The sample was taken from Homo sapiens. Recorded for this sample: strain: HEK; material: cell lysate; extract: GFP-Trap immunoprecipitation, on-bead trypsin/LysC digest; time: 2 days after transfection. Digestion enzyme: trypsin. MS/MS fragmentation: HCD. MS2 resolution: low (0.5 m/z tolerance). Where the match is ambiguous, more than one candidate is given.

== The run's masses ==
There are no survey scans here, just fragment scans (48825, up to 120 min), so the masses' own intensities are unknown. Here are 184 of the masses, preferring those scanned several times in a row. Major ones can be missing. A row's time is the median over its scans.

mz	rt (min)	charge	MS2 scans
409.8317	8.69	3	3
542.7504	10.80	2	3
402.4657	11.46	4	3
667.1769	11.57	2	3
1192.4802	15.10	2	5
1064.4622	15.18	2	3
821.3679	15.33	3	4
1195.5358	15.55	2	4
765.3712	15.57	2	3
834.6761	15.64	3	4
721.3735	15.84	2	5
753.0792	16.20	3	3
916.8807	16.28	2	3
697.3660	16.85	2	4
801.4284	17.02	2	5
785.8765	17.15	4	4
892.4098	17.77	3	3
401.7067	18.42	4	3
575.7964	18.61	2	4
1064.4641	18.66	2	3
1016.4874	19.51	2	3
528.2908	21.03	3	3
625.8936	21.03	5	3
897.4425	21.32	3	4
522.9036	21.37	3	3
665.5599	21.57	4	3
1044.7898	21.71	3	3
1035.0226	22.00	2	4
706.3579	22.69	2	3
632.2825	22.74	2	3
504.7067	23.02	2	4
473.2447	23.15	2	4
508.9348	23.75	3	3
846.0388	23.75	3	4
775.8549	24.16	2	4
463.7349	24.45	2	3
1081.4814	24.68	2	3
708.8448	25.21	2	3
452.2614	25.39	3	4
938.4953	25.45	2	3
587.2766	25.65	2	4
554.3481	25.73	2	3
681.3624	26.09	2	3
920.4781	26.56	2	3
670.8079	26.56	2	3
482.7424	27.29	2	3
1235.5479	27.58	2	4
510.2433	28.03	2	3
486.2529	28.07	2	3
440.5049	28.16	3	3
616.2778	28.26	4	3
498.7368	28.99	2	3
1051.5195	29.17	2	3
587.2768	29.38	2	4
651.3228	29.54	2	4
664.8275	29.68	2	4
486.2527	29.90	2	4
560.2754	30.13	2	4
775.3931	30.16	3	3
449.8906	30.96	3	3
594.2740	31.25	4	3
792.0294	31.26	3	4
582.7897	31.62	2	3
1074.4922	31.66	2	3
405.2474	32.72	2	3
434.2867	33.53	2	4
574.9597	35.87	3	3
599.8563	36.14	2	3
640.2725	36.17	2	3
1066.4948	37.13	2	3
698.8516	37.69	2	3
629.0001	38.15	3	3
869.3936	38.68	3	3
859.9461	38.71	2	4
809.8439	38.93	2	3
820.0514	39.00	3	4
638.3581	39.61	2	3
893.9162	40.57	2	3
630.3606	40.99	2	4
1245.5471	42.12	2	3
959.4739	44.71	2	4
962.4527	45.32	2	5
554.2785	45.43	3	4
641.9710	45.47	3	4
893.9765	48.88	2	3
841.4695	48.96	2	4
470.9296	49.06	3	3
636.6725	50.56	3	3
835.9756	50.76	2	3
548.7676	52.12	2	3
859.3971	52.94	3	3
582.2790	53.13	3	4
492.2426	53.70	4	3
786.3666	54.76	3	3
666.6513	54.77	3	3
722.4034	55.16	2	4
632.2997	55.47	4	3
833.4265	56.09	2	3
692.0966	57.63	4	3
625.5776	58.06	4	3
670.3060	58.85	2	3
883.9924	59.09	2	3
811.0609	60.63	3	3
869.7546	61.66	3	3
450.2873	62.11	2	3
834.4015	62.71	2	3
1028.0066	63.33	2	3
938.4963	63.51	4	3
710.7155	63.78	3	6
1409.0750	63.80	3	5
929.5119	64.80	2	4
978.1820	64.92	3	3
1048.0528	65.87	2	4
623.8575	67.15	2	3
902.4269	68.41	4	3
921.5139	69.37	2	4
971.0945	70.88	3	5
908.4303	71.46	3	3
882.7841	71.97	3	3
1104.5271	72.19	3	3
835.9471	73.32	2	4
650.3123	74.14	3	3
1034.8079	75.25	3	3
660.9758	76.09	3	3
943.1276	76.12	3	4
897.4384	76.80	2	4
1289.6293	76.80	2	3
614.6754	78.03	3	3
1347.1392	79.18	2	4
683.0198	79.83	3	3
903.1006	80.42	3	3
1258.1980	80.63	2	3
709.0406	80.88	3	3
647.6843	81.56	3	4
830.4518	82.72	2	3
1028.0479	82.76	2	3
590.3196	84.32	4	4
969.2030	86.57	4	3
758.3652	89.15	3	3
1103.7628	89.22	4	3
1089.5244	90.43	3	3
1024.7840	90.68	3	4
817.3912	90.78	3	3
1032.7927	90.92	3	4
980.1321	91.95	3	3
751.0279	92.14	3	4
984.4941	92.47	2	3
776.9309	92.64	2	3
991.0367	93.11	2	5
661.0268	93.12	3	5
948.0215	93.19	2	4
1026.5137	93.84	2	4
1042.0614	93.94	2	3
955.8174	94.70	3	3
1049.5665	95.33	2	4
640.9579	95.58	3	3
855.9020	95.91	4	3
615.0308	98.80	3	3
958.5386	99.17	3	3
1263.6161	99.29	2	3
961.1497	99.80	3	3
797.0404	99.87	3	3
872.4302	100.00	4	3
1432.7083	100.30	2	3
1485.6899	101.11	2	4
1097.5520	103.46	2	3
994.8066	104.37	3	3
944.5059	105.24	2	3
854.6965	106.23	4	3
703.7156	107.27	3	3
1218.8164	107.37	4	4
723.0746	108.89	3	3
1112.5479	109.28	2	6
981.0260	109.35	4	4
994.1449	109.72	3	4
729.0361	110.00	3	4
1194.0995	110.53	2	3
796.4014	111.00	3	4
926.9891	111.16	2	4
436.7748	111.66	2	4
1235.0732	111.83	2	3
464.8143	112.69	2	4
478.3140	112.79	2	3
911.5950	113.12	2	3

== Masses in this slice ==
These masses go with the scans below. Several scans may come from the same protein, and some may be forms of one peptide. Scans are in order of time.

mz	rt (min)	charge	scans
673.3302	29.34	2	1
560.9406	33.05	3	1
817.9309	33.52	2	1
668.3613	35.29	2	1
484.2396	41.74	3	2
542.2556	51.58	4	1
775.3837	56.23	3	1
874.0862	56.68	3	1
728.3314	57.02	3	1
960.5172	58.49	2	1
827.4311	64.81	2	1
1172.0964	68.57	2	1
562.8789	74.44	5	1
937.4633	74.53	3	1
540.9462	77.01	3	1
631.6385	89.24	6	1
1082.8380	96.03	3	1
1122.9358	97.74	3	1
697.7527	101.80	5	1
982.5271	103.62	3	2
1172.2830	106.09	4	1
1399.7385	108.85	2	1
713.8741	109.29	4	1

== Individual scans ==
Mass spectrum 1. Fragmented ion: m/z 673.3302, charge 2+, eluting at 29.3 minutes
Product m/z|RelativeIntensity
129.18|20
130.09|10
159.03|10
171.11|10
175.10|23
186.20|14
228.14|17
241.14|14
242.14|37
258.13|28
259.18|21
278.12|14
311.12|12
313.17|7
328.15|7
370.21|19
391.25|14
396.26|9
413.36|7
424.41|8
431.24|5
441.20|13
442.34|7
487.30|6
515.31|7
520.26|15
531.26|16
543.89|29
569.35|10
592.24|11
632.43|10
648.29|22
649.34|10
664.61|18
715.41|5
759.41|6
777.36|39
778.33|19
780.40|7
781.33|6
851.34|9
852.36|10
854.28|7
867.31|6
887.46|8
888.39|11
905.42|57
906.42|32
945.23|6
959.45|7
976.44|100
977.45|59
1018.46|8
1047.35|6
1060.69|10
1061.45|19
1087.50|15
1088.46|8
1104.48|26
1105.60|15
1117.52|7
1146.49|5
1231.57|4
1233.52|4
Assignment: AGLQAQEQELCR
Conf.: highly likely
Protein: Serine/threonine-protein kinase MRCK gamma (CDC42BPG, Q6DT37)
Peaks accounted for: 976.44 = y8, 977.45 = y8 isotope, 905.42 = y7, 777.36 = y6, 242.14 = b3, 906.42 = y7 isotope, 543.89 = y9-H2O²⁺, 1104.48 = y9, 175.10 = y1, 648.29 = y5, 129.18 = b2, 370.21 = b4, 778.33 = y6 isotope, 664.61 = precursor-H2O²⁺, 1105.60 = y9 isotope, 520.26 = y4, 1087.50 = y9-NH3, 278.12 = y2, 391.25 = y3, 441.20 = b5, 888.39 = y7-NH3, 569.35 = b6, 649.34 = y5 isotope, 1088.46 = y9-NH3 isotope, 887.46 = y7-H2O, 959.45 = y8-NH3, 413.36 = a5, 759.41 = y6-H2O

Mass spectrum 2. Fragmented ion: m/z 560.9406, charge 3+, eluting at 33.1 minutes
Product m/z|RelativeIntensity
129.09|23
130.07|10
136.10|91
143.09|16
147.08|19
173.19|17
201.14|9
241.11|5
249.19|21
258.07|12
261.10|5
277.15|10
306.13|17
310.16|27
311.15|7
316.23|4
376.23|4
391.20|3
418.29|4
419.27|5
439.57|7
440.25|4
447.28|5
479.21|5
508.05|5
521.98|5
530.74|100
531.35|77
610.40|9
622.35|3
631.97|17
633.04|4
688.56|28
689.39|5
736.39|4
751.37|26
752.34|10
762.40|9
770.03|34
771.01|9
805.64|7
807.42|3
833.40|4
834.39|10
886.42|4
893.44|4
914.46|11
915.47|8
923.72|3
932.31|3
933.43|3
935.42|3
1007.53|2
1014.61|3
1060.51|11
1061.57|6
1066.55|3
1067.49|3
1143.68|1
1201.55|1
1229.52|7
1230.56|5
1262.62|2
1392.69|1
Assignment: AAYLSDPRAPPCEYK
Conf.: highly likely
Protein: DNA-dependent protein kinase catalytic subunit (PRKDC, P78527)
Peaks accounted for: 530.74 = y9²⁺, 136.10 = Imm-Y, 770.03 = y13²⁺, 688.56 = y12²⁺, 310.16 = y2, 129.09 = y1-H2O, 147.08 = y1, 306.13 = b3, 631.97 = y11²⁺, 143.09 = b2, 1060.51 = y9, 805.64 = y14²⁺, 1061.57 = y9 isotope, 419.27 = b4, 736.39 = y6, 391.20 = a4, 807.42 = y7, 1262.62 = y11

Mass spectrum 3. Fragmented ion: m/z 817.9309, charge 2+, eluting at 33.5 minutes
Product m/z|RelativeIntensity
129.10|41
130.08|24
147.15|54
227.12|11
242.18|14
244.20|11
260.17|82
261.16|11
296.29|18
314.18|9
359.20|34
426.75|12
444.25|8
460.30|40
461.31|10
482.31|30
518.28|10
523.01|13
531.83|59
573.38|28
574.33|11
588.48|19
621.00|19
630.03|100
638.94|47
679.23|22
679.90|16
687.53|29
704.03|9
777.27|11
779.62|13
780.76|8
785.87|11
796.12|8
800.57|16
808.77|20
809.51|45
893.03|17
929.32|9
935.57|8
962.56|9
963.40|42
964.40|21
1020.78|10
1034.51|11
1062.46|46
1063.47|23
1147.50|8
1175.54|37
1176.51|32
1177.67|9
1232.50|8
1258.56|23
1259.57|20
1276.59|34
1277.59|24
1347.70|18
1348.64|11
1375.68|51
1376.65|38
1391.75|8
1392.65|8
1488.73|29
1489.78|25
Assignment: SRSQGCSEQVLTVLK
Conf.: highly likely
Protein: DNA-dependent protein kinase catalytic subunit (PRKDC, P78527)
Peaks accounted for: 260.17 = y2, 531.83 = b10²⁺, 147.15 = y1, 1375.68 = b13, 638.94 = b12²⁺, 1062.46 = b10, 963.40 = b9, 129.10 = y1-H2O, 460.30 = y4, 1376.65 = b13 isotope, 1175.54 = b11, 359.20 = y3, 1276.59 = b12, 482.31 = b9²⁺, 1488.73 = b14, 687.53 = y13-H2O²⁺, 573.38 = y5, 1489.78 = b14 isotope, 1277.59 = b12 isotope, 1063.47 = b10 isotope, 1258.56 = b12-H2O, 964.40 = b9 isotope, 808.77 = precursor-H2O²⁺, 1347.70 = a13, 800.57 = y7, 242.18 = y2-H2O, 244.20 = b2, 227.12 = b2-NH3, 574.33 = y5 isotope, 461.31 = y4 isotope, 314.18 = b3-NH3, 1147.50 = a11, 935.57 = a9, 1392.65 = y13 isotope, 1391.75 = y13

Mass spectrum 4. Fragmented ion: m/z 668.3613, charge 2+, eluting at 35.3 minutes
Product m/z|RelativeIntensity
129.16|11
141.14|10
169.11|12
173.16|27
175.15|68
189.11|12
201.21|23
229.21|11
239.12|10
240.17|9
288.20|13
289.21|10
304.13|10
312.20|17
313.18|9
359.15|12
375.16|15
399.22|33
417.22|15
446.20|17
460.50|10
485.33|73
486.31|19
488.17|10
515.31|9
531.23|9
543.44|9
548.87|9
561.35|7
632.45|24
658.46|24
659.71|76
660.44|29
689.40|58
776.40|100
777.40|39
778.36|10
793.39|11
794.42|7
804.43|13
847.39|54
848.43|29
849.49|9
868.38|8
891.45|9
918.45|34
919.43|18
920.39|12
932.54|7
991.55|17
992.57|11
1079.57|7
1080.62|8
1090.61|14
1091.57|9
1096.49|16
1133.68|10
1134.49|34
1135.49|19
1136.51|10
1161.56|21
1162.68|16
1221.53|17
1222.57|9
Assignment: APAFRDYVAVAR
Conf.: almost certain
Protein: DNA-dependent protein kinase catalytic subunit (PRKDC, P78527)
Peaks accounted for: 776.40 = y7-NH3, 659.71 = precursor-H2O²⁺, 175.15 = y1, 777.40 = y7-NH3 isotope, 399.22 = y4-NH3, 658.46 = b6, 1161.56 = b11, 991.55 = b9, 1162.68 = b11 isotope, 1096.49 = y9, 1090.61 = b10, 804.43 = b7-NH3, 359.15 = a4, 169.11 = b2, 793.39 = y7, 229.21 = y2-NH3, 992.57 = b9 isotope, 141.14 = a2, 543.44 = b5, 1091.57 = b10 isotope, 548.87 = y9²⁺, 515.31 = y5, 794.42 = y7 isotope, 932.54 = y8-NH3, 1079.57 = y9-NH3

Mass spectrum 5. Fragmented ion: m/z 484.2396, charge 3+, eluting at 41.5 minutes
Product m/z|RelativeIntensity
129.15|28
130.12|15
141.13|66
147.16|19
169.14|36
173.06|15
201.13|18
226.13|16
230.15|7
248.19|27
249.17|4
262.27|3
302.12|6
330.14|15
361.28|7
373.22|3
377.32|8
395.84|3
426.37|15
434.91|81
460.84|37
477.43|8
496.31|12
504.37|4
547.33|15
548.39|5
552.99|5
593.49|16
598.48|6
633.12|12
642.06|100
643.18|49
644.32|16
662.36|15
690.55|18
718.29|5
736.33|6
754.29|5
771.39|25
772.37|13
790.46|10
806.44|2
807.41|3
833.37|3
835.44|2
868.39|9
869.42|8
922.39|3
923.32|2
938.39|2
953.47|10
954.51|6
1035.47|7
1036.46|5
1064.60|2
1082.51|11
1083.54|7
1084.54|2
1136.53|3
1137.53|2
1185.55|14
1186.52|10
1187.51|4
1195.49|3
Assignment: APPCEYKDWLTK
Conf.: highly likely
Protein: DNA-dependent protein kinase catalytic subunit (PRKDC, P78527)
Peaks accounted for: 642.06 = y10²⁺, 141.13 = a2, 460.84 = y11³⁺, 169.14 = b2, 129.15 = y1-H2O, 248.19 = y2, 771.39 = b7-H2O, 147.16 = y1, 690.55 = y11²⁺, 593.49 = y9²⁺ or b10-H2O²⁺, 662.36 = y5, 547.33 = y4, 1185.55 = y9, 772.37 = b7-H2O isotope, 1082.51 = y8, 1186.52 = y9 isotope, 790.46 = y6, 953.47 = y7, 477.43 = y7²⁺, 361.28 = y3, 230.15 = y2-H2O, 1083.54 = y8 isotope, 954.51 = y7 isotope, 548.39 = y4 isotope, 1064.60 = y8-H2O

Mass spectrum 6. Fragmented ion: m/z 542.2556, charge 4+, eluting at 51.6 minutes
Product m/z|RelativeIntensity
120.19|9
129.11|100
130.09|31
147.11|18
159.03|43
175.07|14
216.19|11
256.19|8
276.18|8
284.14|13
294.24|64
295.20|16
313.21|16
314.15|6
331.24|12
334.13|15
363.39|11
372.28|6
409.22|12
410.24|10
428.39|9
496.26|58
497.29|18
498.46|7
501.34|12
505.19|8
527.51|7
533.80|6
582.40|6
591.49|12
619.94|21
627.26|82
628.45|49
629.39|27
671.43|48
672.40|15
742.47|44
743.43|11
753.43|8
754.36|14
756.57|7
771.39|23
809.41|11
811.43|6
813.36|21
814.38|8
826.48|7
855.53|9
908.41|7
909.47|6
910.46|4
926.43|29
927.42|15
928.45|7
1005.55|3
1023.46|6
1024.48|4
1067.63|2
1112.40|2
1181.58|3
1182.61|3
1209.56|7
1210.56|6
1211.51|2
Assignment: DSKPPGNLKECSPWMSDFK
Conf.: highly likely
Protein: DNA-dependent protein kinase catalytic subunit (PRKDC, P78527)
Peaks accounted for: 129.11 = y1-H2O, 627.26 = y5, 294.24 = y2, 496.26 = y4, 159.03 = Imm-W, 619.94 = b12-H2O²⁺, 813.36 = y6, 147.11 = y1, 313.21 = b3-H2O or b9³⁺, 175.07 = a2, 409.22 = y3, 331.24 = b3, 809.41 = b8, 120.19 = Imm-F, 814.38 = y6 isotope, 276.18 = y2-H2O, 533.80 = b10²⁺, 582.40 = b6

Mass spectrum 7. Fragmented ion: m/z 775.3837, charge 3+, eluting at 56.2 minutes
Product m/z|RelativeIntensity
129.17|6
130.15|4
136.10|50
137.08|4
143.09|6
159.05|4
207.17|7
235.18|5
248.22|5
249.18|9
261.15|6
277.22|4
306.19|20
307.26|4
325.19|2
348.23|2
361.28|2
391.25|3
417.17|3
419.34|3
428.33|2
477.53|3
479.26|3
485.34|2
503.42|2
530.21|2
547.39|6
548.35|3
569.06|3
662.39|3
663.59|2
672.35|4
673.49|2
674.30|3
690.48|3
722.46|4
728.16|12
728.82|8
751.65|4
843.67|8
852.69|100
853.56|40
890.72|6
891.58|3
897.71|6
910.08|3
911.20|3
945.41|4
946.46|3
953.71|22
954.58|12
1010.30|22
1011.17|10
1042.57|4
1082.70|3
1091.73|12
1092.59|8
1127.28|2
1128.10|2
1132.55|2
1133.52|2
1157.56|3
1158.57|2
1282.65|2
Relative to scan 2, the neutral mass is about 643.33 Da heavier. Shared peaks include scan 2's b2, b3 and b4. Moved by the same mass, divided by the ion's charge: scan 2's y9²⁺ to 852.69 (y14²⁺ here), y11²⁺ to 953.71 (y16²⁺ here), y12²⁺ to 1010.30 (y17²⁺ here), y13²⁺ to 1091.73 (y18²⁺ here), y14²⁺ to 1127.28 (y19²⁺ here).
Assignment: AAYLSDPRAPPCEYKDWLTK
Conf.: highly likely
Protein: DNA-dependent protein kinase catalytic subunit (PRKDC, P78527)
Peaks accounted for: 852.69 = y14²⁺, 136.10 = Imm-Y, 1010.30 = y17²⁺, 953.71 = y16²⁺, 306.19 = b3, 728.16 = y18³⁺, 1091.73 = y18²⁺, 843.67 = y14-H2O²⁺, 143.09 = b2, 547.39 = y4, 129.17 = y1-H2O, 248.22 = y2, 159.05 = Imm-W, 1042.57 = b10, 662.39 = y5, 391.25 = a4, 548.35 = y4 isotope, 419.34 = b4, 910.08 = y15²⁺, 1127.28 = y19²⁺, 1282.65 = y10, 361.28 = y3

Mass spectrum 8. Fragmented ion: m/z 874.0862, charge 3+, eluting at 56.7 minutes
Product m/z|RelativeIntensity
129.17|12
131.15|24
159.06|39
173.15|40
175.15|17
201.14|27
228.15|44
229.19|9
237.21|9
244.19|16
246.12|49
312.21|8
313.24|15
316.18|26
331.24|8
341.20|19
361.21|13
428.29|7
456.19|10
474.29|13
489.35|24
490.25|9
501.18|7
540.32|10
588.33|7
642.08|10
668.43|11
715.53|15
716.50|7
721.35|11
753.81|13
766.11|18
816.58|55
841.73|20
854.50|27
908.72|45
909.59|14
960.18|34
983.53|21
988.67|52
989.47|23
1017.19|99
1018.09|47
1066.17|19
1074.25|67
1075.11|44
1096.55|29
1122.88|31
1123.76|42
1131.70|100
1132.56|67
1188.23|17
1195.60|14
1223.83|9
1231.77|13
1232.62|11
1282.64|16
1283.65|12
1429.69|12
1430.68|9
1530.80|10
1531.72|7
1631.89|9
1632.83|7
Assignment: SASLDNGGCALTTFSVLEGEKNNHR
Conf.: highly likely
Protein: Sterol O-acyltransferase 1 (SOAT1, P35610)
Peaks accounted for: 1131.70 = y21²⁺, 1017.19 = y19²⁺, 1074.25 = y20²⁺, 816.58 = y14²⁺, 988.67 = y18²⁺, 246.12 = b3, 908.72 = y16²⁺, 228.15 = b3-H2O, 159.06 = b2, 960.18 = y17²⁺, 1096.55 = y9, 854.50 = y7, 131.15 = a2, 983.53 = y8, 341.20 = b4-H2O, 766.11 = y13²⁺, 1188.23 = y22²⁺, 175.15 = y1, 1282.64 = y11, 715.53 = y12²⁺, 1195.60 = y10, 1231.77 = y23²⁺, 474.29 = b5, 753.81 = b16-H2O²⁺, 1283.65 = y11 isotope, 1429.69 = y12, 668.43 = y5, 456.19 = b5-H2O, 1530.80 = y13, 642.08 = y11²⁺, 540.32 = y4, 1430.68 = y12 isotope, 1631.89 = y14, 1223.83 = b24²⁺, 312.21 = y2, 331.24 = a4, 1531.72 = y13 isotope, 588.33 = b6, 1632.83 = y14 isotope

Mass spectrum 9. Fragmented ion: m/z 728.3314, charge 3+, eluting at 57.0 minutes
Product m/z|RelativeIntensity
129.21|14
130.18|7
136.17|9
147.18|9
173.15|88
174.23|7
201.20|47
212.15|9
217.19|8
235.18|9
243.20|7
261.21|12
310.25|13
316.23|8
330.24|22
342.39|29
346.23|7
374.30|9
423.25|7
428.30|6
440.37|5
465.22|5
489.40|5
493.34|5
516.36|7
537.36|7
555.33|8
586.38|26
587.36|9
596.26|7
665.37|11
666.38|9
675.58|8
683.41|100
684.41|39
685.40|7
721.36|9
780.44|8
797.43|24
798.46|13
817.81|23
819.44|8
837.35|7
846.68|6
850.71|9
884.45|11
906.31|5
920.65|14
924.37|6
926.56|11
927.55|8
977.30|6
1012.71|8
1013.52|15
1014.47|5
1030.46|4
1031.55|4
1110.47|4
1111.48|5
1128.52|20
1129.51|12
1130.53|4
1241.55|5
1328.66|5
Assignment: SLEYCSTASIDSENPPDLNK
Conf.: highly likely
Protein: DNA-dependent protein kinase catalytic subunit (PRKDC, P78527)
Peaks accounted for: 683.41 = y6, 173.15 = a2, 201.20 = b2, 684.41 = y6 isotope, 342.39 = y6²⁺ or b6²⁺, 586.38 = y5, 797.43 = y7, 330.24 = b3, 1128.52 = y10, 1013.52 = y9, 129.21 = y1-H2O, 798.46 = y7 isotope, 1129.51 = y10 isotope, 261.21 = y2, 926.56 = y8, 587.36 = y5 isotope, 147.18 = y1, 136.17 = Imm-Y, 374.30 = y3, 780.44 = y7-NH3, 243.20 = y2-H2O, 596.26 = b5, 924.37 = b9-H2O, 1014.47 = y9 isotope, 1328.66 = y12, 489.40 = y4, 493.34 = b4, 1241.55 = y11

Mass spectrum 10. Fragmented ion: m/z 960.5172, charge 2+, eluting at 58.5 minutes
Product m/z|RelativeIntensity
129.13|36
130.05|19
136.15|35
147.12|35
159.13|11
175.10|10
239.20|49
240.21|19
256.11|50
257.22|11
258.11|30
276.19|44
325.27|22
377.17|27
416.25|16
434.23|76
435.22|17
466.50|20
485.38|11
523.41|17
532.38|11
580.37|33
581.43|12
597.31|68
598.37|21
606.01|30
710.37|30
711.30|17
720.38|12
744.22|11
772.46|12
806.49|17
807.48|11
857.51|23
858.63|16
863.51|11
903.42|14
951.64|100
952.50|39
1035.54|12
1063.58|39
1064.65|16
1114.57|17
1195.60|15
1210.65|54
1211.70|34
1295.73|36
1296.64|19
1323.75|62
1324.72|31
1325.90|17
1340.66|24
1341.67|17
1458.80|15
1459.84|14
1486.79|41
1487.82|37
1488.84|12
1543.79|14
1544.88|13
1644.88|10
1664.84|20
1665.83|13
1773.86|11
Assignment: VRPLNPEGSLFLYGTEK
Conf.: almost certain
Protein: Serine/threonine-protein kinase MRCK gamma (CDC42BPG, Q6DT37)
Peaks accounted for: 951.64 = precursor-H2O²⁺, 434.23 = y4, 597.31 = y5, 1323.75 = b12, 1210.65 = b11, 256.11 = b2, 239.20 = b2-NH3, 276.19 = y2, 1486.79 = b13, 1063.58 = b10, 1487.82 = b13 isotope, 129.13 = y1-H2O, 136.15 = Imm-Y, 147.12 = y1, 1211.70 = b11 isotope, 580.37 = b5, 1324.72 = b12 isotope, 258.11 = y2-H2O, 606.01 = b11²⁺, 710.37 = y6, 377.17 = y3, 1340.66 = y12, 857.51 = y7, 325.27 = a3, 598.37 = y5 isotope, 1664.84 = y15, 435.22 = y4 isotope, 711.30 = y6 isotope, 1114.57 = y10, 1341.67 = y12 isotope, 806.49 = b7, 1064.65 = b10 isotope, 416.25 = y4-H2O, 858.63 = y7 isotope, 1458.80 = a13, 1543.79 = b14, 1665.83 = y15 isotope, 1544.88 = b14 isotope, 581.43 = b5 isotope, 772.46 = b14²⁺, 863.51 = b8, 532.38 = b10²⁺, 1773.86 = b16, 1644.88 = b15

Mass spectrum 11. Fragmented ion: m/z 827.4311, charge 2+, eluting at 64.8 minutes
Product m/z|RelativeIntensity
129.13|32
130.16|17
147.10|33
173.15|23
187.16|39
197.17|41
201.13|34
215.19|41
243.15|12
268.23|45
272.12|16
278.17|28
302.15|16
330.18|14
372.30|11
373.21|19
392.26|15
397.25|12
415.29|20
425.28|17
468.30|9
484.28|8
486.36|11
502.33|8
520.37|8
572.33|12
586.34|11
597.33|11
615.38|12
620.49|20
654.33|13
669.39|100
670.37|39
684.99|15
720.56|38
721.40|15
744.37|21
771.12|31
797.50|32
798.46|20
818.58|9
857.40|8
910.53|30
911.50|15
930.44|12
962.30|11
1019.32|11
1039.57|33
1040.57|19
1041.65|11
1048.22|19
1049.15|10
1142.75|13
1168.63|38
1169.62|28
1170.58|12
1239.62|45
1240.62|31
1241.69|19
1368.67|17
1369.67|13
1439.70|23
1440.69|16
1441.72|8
Assignment: LTAEAEELKPFFMK
Conf.: almost certain
Protein: Sterol O-acyltransferase 1 (SOAT1, P35610)
Peaks accounted for: 669.39 = y5, 268.23 = b3-H2O, 1239.62 = y10, 197.17 = b2-H2O, 215.19 = b2, 670.37 = y5 isotope, 187.16 = a2, 720.56 = y12²⁺, 1168.63 = y9, 1039.57 = y8, 147.10 = y1, 129.13 = y1-H2O, 797.50 = y6, 1240.62 = y10 isotope, 771.12 = y13²⁺, 910.53 = y7, 1169.62 = y9 isotope, 278.17 = y2, 1439.70 = y12, 744.37 = b7, 415.29 = b4, 798.46 = y6 isotope, 620.49 = y10²⁺, 1040.57 = y8 isotope, 425.28 = y3, 1368.67 = y11, 1440.69 = y12 isotope, 684.99 = y11²⁺, 911.50 = y7 isotope, 1369.67 = y11 isotope, 615.38 = b6, 397.25 = b4-H2O, 572.33 = y4, 597.33 = b6-H2O, 486.36 = b5, 818.58 = precursor-H2O²⁺, 468.30 = b5-H2O, 857.40 = b8, 520.37 = y8²⁺

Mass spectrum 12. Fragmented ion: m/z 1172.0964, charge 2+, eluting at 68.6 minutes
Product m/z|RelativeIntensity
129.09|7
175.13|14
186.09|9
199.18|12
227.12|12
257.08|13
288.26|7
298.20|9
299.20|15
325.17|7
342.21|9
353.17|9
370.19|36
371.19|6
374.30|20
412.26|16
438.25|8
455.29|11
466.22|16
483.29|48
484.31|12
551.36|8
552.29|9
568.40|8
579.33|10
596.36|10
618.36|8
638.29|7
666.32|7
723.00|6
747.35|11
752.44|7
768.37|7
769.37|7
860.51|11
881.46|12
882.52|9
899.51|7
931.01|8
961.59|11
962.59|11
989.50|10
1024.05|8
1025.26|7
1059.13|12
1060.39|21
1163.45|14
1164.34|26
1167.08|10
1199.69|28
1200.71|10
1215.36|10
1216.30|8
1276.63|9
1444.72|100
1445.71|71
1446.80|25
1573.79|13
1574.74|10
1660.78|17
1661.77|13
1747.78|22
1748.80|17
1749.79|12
Assignment: IIANALSSEPACLAEIEEDKAR
Conf.: highly likely
Protein: DNA-dependent protein kinase catalytic subunit (PRKDC, P78527)
Peaks accounted for: 1444.72 = y13, 1445.71 = y13 isotope, 483.29 = b5, 1747.78 = y16, 1060.39 = y9, 374.30 = y3, 1660.78 = y15, 1748.80 = y16 isotope, 412.26 = b4, 466.22 = b5-NH3, 175.13 = y1, 1573.79 = y14, 1661.77 = y15 isotope, 1059.13 = y20²⁺, 484.31 = b5 isotope, 881.46 = b9-H2O, 199.18 = a2, 227.12 = b2, 455.29 = a5, 747.35 = y6, 860.51 = y7, 596.36 = b6, 989.50 = y8, 579.33 = b6-NH3, 1574.74 = y14 isotope, 1276.63 = y11, 298.20 = b3, 618.36 = y5, 568.40 = a6, 931.01 = y17²⁺, 666.32 = b7-NH3, 752.44 = b8-H2O, 899.51 = b9, 723.00 = y13²⁺

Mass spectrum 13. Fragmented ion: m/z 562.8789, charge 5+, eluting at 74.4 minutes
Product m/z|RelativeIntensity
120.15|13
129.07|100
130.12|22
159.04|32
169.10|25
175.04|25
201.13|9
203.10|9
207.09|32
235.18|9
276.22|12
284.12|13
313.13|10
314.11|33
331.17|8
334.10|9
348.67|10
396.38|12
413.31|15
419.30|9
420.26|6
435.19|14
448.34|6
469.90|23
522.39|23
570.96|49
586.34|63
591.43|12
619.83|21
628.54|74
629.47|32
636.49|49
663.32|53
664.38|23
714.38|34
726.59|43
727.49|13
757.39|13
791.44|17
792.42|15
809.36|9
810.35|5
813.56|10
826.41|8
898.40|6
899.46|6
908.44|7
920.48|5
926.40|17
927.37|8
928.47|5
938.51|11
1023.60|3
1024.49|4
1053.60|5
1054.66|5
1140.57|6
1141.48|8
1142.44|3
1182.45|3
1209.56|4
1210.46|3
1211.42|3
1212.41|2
Against scan 6, this peptide measures about 644.36 Da heavier. The peaks in common include that scan's b3 and b8. Moved by the same mass: that scan's y1 to 791.44 (y6 here), y2 to 938.51 (y7 here), y3 to 1053.60 (y8 here), y4 to 1140.57 (y9 here).
Assignment: DSKPPGNLKECSPWMSDFKVEFLR
Conf.: highly likely
Protein: DNA-dependent protein kinase catalytic subunit (PRKDC, P78527)
Peaks accounted for: 628.54 = b12²⁺, 663.32 = y5, 570.96 = y9²⁺, 636.49 = y10²⁺, 314.11 = b3-NH3, 159.04 = Imm-W, 175.04 = y1, 664.38 = y5 isotope, 791.44 = y6, 435.19 = y3, 120.15 = Imm-F, 396.38 = y6²⁺ or b8-H2O²⁺, 938.51 = y7, 313.13 = b3-H2O, 348.67 = b7²⁺, 203.10 = b2, 809.36 = b8, 331.17 = b3, 1141.48 = a11, 1140.57 = y9, 810.35 = b8 isotope, 1053.60 = y8

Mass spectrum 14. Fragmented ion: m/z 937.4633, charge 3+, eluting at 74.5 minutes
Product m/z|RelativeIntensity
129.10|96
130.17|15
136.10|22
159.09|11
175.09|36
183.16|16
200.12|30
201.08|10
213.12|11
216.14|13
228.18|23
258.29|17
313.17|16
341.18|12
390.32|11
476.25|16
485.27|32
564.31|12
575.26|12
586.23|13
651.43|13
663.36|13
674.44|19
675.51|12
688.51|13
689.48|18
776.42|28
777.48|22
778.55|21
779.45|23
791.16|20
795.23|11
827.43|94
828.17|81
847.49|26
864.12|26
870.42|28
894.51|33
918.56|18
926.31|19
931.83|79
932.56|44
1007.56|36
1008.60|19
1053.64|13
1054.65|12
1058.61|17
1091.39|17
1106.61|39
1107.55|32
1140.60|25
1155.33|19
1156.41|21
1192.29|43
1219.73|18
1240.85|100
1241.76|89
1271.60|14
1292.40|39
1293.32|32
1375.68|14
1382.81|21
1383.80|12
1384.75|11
The same neutral mass as scan 13, at another charge and at about the same time. Shared peaks include that scan's y1, y5, y8 and y9.
Assignment: DSKPPGNLKECSPWMSDFKVEFLR
Conf.: highly likely
Protein: DNA-dependent protein kinase catalytic subunit (PRKDC, P78527)
Peaks accounted for: 1240.85 = y21²⁺, 931.83 = precursor-H2O³⁺, 1192.29 = y20²⁺, 175.09 = y1, 870.42 = b16-H2O²⁺ or y22³⁺, 1140.60 = y9, 313.17 = b3-H2O, 1271.60 = y10, 663.36 = y5, 1053.64 = y8, 564.31 = y4, 159.09 = Imm-W, 795.23 = y20³⁺

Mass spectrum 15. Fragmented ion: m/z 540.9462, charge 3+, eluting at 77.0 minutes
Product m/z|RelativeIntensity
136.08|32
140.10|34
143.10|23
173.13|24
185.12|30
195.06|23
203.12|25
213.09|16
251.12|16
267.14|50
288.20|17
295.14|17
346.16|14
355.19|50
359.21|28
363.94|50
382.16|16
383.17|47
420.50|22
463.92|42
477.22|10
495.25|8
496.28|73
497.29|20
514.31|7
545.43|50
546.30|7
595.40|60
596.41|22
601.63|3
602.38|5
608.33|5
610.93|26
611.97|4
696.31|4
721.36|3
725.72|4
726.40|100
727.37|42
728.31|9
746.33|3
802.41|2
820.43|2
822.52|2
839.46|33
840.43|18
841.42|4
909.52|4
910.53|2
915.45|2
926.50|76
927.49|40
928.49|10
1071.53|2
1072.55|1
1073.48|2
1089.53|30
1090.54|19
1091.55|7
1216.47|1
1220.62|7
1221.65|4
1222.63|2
Assignment: ETGLMYSIMVHALR
Conf.: almost certain
Protein: DNA-dependent protein kinase catalytic subunit (PRKDC, P78527)
Peaks accounted for: 726.40 = y6, 926.50 = y8, 496.28 = y4, 595.40 = y5, 545.43 = y9²⁺, 363.94 = y9³⁺ or y6²⁺, 727.37 = y6 isotope, 463.92 = y8²⁺, 927.49 = y8 isotope, 839.46 = y7, 136.08 = Imm-Y, 1089.53 = y9, 359.21 = y3, 610.93 = y10²⁺, 203.12 = a2, 420.50 = y7²⁺, 596.41 = y5 isotope, 497.29 = y4 isotope, 1090.54 = y9 isotope, 840.43 = y7 isotope, 288.20 = y2, 213.09 = b2-H2O, 1220.62 = y10, 1221.65 = y10 isotope, 909.52 = y8-NH3, 696.31 = y12²⁺, 746.33 = y13²⁺, 910.53 = y8-NH3 isotope

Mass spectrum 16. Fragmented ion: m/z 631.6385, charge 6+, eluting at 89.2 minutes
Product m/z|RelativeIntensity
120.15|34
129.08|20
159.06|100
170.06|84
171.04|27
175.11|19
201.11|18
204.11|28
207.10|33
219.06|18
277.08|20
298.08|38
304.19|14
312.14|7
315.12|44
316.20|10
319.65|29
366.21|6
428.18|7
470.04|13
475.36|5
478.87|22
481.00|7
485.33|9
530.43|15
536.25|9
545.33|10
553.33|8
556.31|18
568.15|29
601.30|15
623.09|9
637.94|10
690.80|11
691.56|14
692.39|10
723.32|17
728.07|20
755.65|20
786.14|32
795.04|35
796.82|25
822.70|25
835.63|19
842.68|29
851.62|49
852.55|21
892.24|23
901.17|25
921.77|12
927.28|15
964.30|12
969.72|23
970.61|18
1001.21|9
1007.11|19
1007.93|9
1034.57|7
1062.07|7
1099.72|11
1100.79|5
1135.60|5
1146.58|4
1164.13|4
Assignment: WQISSFEEQDAHELFHVITSSLEDERDRQPR
Conf.: almost certain
Protein: Ubiquitin carboxyl-terminal hydrolase 30 (USP30, Q70CQ3)
Peaks accounted for: 159.06 = Imm-W, 315.12 = b2, 298.08 = b2-NH3, 120.15 = Imm-F, 901.17 = y15²⁺, 969.72 = y16²⁺, 478.87 = y7²⁺, 175.11 = y1, 556.31 = y4, 1099.72 = y18²⁺, 536.25 = y8²⁺, 428.18 = b3, 1062.07 = y26³⁺, 1135.60 = b9, 1164.13 = y19²⁺

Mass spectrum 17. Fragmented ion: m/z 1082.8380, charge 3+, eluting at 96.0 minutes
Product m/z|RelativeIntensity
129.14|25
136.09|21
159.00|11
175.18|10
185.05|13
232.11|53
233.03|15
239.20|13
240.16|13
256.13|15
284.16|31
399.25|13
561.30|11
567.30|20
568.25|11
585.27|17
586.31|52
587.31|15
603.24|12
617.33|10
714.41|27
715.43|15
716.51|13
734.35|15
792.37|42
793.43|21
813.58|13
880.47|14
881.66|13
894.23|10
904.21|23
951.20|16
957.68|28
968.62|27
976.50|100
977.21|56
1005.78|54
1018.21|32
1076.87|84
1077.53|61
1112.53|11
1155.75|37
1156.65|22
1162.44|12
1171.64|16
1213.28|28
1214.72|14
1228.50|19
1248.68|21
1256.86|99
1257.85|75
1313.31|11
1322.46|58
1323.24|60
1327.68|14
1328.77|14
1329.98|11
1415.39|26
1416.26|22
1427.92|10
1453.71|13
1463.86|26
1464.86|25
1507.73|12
Assignment: ECSPWMSDFKVEFLRNELEIPGQYDGR via the M+1 peak
Conf.: more likely than not
Alternatives: ECSPWMSDFKVEFLRN[+0.9840]ELEIPGQYDGR (less likely)
A deamidated peptide is hard to tell from a heavier isotope of the unmodified one.
Protein: DNA-dependent protein kinase catalytic subunit (PRKDC, P78527)
Peaks accounted for under the best match: 976.50 = y24³⁺ or b16-H2O²⁺, 1256.86 = y21²⁺, 1076.87 = precursor-H2O³⁺, 1322.46 = y22²⁺, 1005.78 = b25³⁺, 232.11 = y2, 792.37 = y7, 1155.75 = y19²⁺, 1018.21 = y17²⁺, 1213.28 = y20²⁺, 968.62 = y16²⁺, 1415.39 = y23²⁺, 1463.86 = y24²⁺, 904.21 = y15²⁺, 793.43 = y7 isotope, 136.09 = Imm-Y, 585.27 = b5-H2O, 734.35 = b6, 399.25 = b4-H2O, 603.24 = b5, 1313.31 = y22-H2O²⁺, 159.00 = Imm-W, 175.18 = y1

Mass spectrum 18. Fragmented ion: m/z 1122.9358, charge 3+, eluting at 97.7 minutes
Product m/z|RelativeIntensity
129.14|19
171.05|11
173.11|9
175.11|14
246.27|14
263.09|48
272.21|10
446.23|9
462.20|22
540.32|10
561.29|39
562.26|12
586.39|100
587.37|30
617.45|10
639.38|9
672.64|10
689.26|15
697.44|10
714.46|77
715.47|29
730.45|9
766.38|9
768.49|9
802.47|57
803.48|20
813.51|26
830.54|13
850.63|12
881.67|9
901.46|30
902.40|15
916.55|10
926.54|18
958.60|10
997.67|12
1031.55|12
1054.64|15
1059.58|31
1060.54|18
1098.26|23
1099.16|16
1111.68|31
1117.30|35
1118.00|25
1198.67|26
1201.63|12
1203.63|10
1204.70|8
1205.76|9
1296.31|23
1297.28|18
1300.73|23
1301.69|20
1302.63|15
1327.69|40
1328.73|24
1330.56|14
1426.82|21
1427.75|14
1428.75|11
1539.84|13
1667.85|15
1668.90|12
Assignment: SIGEYDVLRGIFTSEIGTKQITQSALLAEAR
Conf.: highly likely
Protein: DNA-dependent protein kinase catalytic subunit (PRKDC, P78527)
Peaks accounted for: 1117.30 = precursor-H2O³⁺, 1059.58 = y10, 813.51 = y8-NH3, 1300.73 = y12, 1098.26 = b20²⁺, 1301.69 = y12 isotope, 1060.54 = y10 isotope, 1667.85 = b15, 175.11 = y1, 246.27 = y2, 830.54 = y8, 850.63 = y16²⁺, 1668.90 = b15 isotope, 672.64 = y6, 958.60 = y9 or y18²⁺, 1203.63 = b11, 173.11 = a2, 446.23 = y4, 1204.70 = b11 isotope

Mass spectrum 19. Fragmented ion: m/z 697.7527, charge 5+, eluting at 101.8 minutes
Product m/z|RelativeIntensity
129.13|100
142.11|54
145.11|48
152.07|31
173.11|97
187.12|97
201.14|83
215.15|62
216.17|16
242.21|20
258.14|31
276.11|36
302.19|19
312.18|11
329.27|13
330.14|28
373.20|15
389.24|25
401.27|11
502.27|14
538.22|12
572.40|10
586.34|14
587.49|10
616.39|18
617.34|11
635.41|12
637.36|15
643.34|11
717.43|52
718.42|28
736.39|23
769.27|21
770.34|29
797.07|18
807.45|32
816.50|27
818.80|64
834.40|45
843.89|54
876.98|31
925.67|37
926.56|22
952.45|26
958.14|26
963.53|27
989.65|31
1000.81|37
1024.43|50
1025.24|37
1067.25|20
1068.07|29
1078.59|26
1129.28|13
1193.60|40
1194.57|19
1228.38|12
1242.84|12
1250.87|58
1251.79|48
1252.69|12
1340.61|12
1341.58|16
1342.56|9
Assignment: LTAEAEELKPFFMKEVGSHFDDFVTNLIEK
Conf.: almost certain
Protein: Sterol O-acyltransferase 1 (SOAT1, P35610)
Peaks accounted for: 129.13 = y1-H2O, 187.12 = a2, 818.80 = b14²⁺, 215.15 = b2, 1250.87 = y21²⁺, 717.43 = y6, 1024.43 = y26³⁺, 834.40 = y21³⁺, 1193.60 = y10, 925.67 = y16²⁺, 1000.81 = y25³⁺, 276.11 = y2, 989.65 = y17²⁺, 876.98 = y22³⁺, 258.14 = a3, 718.42 = y6 isotope, 816.50 = y7, 963.53 = y8, 1078.59 = y9, 389.24 = y3, 1067.25 = y27³⁺, 1194.57 = y10 isotope, 616.39 = y5, 502.27 = y4, 1340.61 = y11

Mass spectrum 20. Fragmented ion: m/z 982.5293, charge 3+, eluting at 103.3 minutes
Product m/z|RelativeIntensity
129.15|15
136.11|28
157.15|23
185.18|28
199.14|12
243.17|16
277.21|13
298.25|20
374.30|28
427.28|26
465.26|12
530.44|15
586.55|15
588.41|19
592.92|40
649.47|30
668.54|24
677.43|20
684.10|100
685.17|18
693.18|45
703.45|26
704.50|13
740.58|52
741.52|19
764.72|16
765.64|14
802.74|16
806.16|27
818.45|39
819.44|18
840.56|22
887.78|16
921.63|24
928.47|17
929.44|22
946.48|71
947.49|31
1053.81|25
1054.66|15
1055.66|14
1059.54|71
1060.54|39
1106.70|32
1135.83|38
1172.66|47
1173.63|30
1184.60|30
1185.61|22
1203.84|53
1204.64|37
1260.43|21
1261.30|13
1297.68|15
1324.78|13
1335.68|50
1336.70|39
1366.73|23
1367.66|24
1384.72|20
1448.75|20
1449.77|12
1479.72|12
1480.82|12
Assignment: AILELHYSQELSLLYLLQDDVDRAK
Conf.: almost certain
Protein: DNA-dependent protein kinase catalytic subunit (PRKDC, P78527)
Peaks accounted for: 684.10 = b12-H2O²⁺, 946.48 = y8, 1059.54 = y9, 1203.84 = y20²⁺, 740.58 = b13-H2O²⁺, 1335.68 = y11, 1172.66 = y10, 693.18 = b12²⁺, 592.92 = b10²⁺, 1060.54 = y9 isotope, 1336.70 = y11 isotope, 818.45 = y7, 947.49 = y8 isotope, 649.47 = b11²⁺ or a6, 1184.60 = b10, 1173.63 = y10 isotope, 374.30 = y3, 185.18 = b2, 136.11 = Imm-Y, 806.16 = b14²⁺, 427.28 = b4, 703.45 = y6, 1053.81 = y18²⁺, 668.54 = y11²⁺, 157.15 = a2, 1366.73 = b12-H2O, 1185.61 = b10 isotope, 929.44 = y8-NH3, 840.56 = b7, 1260.43 = y21²⁺, 1384.72 = b12, 298.25 = b3, 677.43 = b6, 1448.75 = y12, 588.41 = y5, 819.44 = y7 isotope, 928.47 = y8-H2O, 887.78 = b15²⁺, 530.44 = y9²⁺, 129.15 = y1-H2O, 1297.68 = b11, 704.50 = y6 isotope, 1324.78 = y22²⁺, 1449.77 = y12 isotope

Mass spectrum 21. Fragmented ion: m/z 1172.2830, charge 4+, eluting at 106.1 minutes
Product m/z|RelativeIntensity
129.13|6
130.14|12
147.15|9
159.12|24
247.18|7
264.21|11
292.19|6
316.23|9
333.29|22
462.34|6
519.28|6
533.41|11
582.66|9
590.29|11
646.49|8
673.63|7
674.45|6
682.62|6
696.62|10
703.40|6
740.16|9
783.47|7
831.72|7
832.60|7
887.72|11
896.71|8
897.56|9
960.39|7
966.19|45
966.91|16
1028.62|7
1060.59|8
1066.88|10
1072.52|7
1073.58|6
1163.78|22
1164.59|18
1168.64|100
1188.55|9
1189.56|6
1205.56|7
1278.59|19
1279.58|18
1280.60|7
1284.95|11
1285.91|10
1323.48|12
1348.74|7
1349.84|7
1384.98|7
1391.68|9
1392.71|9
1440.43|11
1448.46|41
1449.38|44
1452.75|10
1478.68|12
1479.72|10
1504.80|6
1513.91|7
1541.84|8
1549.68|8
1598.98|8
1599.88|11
Assignment: QYDEALNKQDWVDGEPTEAEKDFWELASLDCYNHLAEWK
Conf.: highly likely
Protein: DNA-dependent protein kinase catalytic subunit (PRKDC, P78527)
Peaks accounted for: 966.19 = y24³⁺ or b24³⁺, 1448.46 = y24²⁺ or b24²⁺, 159.12 = Imm-W, 333.29 = y2, 1163.78 = y9, 1278.59 = y10, 1164.59 = y9 isotope, 1279.58 = y10 isotope, 1478.68 = y12, 130.14 = y1-NH3, 590.29 = b5-NH3, 533.41 = y4, 1284.95 = y21²⁺, 264.21 = a2, 1479.72 = y12 isotope, 696.62 = b11²⁺ or y11²⁺, 1391.68 = y11 or b11, 1188.55 = b10-NH3, 897.56 = y7, 582.66 = y9²⁺, 316.23 = y2-NH3, 740.16 = y12²⁺, 147.15 = y1, 896.71 = b15²⁺ or y15²⁺, 1598.98 = y27²⁺, 1060.59 = y8, 1549.68 = y13, 646.49 = y5, 1205.56 = b10, 1072.52 = b9-H2O, 783.47 = y6, 129.13 = y1-H2O, 292.19 = b2, 1189.56 = b10-NH3 isotope, 519.28 = b4-NH3, 462.34 = y3, 703.40 = b6-NH3

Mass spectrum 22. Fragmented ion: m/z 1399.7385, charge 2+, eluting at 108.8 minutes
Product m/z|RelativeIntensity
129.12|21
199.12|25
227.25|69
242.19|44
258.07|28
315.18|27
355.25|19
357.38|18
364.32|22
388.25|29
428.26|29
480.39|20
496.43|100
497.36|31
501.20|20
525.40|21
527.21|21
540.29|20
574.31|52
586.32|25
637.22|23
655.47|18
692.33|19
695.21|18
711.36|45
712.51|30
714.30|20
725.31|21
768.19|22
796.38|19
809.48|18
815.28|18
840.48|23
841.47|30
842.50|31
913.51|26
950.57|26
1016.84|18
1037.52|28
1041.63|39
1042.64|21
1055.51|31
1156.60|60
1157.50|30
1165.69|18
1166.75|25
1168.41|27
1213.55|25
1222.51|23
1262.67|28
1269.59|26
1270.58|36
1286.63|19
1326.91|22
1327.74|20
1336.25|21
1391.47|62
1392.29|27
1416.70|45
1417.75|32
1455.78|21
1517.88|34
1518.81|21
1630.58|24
Assignment: LLLQGEADQSLLTFIDKAMHGELQK
Conf.: almost certain
Protein: DNA-dependent protein kinase catalytic subunit (PRKDC, P78527)
Peaks accounted for: 227.25 = b2, 1156.60 = y10, 574.31 = y5, 711.36 = y6, 1416.70 = y12, 1041.63 = y9, 1517.88 = y13, 1417.75 = y12 isotope, 842.50 = y7, 1055.51 = b10, 1157.50 = y10 isotope, 388.25 = y3, 258.07 = y2-NH3, 1262.67 = b23²⁺, 1037.52 = b10-H2O, 913.51 = y8, 950.57 = b9-H2O, 1269.59 = y11, 199.12 = a2, 840.48 = b8, 637.22 = b6-NH3, 1326.91 = b24²⁺, 725.31 = b7, 1518.81 = y13 isotope, 525.40 = b5, 1042.64 = y9 isotope, 129.12 = y1-H2O, 1286.63 = y23²⁺

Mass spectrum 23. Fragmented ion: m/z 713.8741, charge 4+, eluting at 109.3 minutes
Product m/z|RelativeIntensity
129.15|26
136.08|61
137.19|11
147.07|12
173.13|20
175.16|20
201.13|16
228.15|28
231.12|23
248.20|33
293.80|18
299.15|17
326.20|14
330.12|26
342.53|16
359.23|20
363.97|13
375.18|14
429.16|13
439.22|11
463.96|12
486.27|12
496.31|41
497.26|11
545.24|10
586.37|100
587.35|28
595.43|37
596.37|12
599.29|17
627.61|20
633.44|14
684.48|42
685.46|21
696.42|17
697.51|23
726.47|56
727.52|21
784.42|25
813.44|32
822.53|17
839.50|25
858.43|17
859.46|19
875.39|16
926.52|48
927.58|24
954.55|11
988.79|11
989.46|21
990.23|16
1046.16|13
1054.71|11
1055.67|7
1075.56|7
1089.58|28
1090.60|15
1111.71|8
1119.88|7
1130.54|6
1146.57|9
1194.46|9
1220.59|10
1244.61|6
Relative to scan 15, the neutral mass is about 1231.65 Da heavier. The peaks in common include scan 15's y4, y5, y6, y7, y8, y8²⁺, y9 and y10.
Assignment: QFINLM(ox)LPMKETGLMYSIMVHALR
Conf.: highly likely
Protein: DNA-dependent protein kinase catalytic subunit (PRKDC, P78527)
Peaks accounted for: 136.08 = Imm-Y, 726.47 = y6, 926.52 = y8, 496.31 = y4, 595.43 = y5, 248.20 = a2, 1089.58 = y9, 784.42 = y20³⁺, 839.50 = y7, 927.58 = y8 isotope, 697.51 = y18³⁺, 727.52 = y6 isotope, 989.46 = y17²⁺, 175.16 = y1, 627.61 = y16³⁺, 359.23 = y3, 859.46 = b7-NH3, 858.43 = b7-H2O, 599.29 = b5-NH3, 875.39 = y15²⁺, 1090.60 = y9 isotope, 486.27 = b4-NH3, 596.37 = y5 isotope, 463.96 = y8²⁺, 497.26 = y4 isotope, 1220.59 = y10

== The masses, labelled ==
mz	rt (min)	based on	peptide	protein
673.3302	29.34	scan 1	AGLQAQEQELCR	CDC42BPG
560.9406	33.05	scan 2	AAYLSDPRAPPCEYK	PRKDC
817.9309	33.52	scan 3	SRSQGCSEQVLTVLK	PRKDC
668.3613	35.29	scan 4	APAFRDYVAVAR	PRKDC
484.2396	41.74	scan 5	APPCEYKDWLTK	PRKDC
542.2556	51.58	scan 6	DSKPPGNLKECSPWMSDFK	PRKDC
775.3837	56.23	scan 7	AAYLSDPRAPPCEYKDWLTK	PRKDC
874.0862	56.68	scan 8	SASLDNGGCALTTFSVLEGEKNNHR	SOAT1
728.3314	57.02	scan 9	SLEYCSTASIDSENPPDLNK	PRKDC
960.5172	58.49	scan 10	VRPLNPEGSLFLYGTEK	CDC42BPG
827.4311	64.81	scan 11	LTAEAEELKPFFMK	SOAT1
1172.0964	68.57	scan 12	IIANALSSEPACLAEIEEDKAR	PRKDC
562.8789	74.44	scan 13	DSKPPGNLKECSPWMSDFKVEFLR	PRKDC
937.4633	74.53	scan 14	DSKPPGNLKECSPWMSDFKVEFLR	PRKDC
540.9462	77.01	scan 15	ETGLMYSIMVHALR	PRKDC
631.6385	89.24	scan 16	WQISSFEEQDAHELFHVITSSLEDERDRQPR	USP30
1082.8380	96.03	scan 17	ECSPWMSDFKVEFLRNELEIPGQYDGR via the M+1 peak (uncertain)	PRKDC
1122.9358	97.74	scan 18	SIGEYDVLRGIFTSEIGTKQITQSALLAEAR	PRKDC
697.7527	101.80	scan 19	LTAEAEELKPFFMKEVGSHFDDFVTNLIEK	SOAT1
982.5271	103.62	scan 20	AILELHYSQELSLLYLLQDDVDRAK	PRKDC
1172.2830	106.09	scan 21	QYDEALNKQDWVDGEPTEAEKDFWELASLDCYNHLAEWK	PRKDC
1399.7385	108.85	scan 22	LLLQGEADQSLLTFIDKAMHGELQK	PRKDC
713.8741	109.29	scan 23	QFINLM(ox)LPMKETGLMYSIMVHALR	PRKDC

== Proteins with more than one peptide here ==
- Scans 1 and 10: 2 peptides of Serine/threonine-protein kinase MRCK gamma (CDC42BPG, Q6DT37). These scans cover residues 503-514 and 1356-1372 of its 1551 residues.
- Scans 2, 3, 4, 5, 6, 7, 9, 12, 13, 14, 15, 17, 18, 20, 21, 22 and 23: 16 peptides of DNA-dependent protein kinase catalytic subunit (PRKDC, P78527). These scans cover residues 2932-2962, 2971-3029, 3051-3100, 3288-3302, 3336-3357, 3673-3708, 3826-3845, 3966-3989 and 4071-4082 of its 4128 residues.
- Scans 8, 11 and 19: 3 peptides of Sterol O-acyltransferase 1 (SOAT1, P35610). These scans cover residues 54-108 of its 550 residues.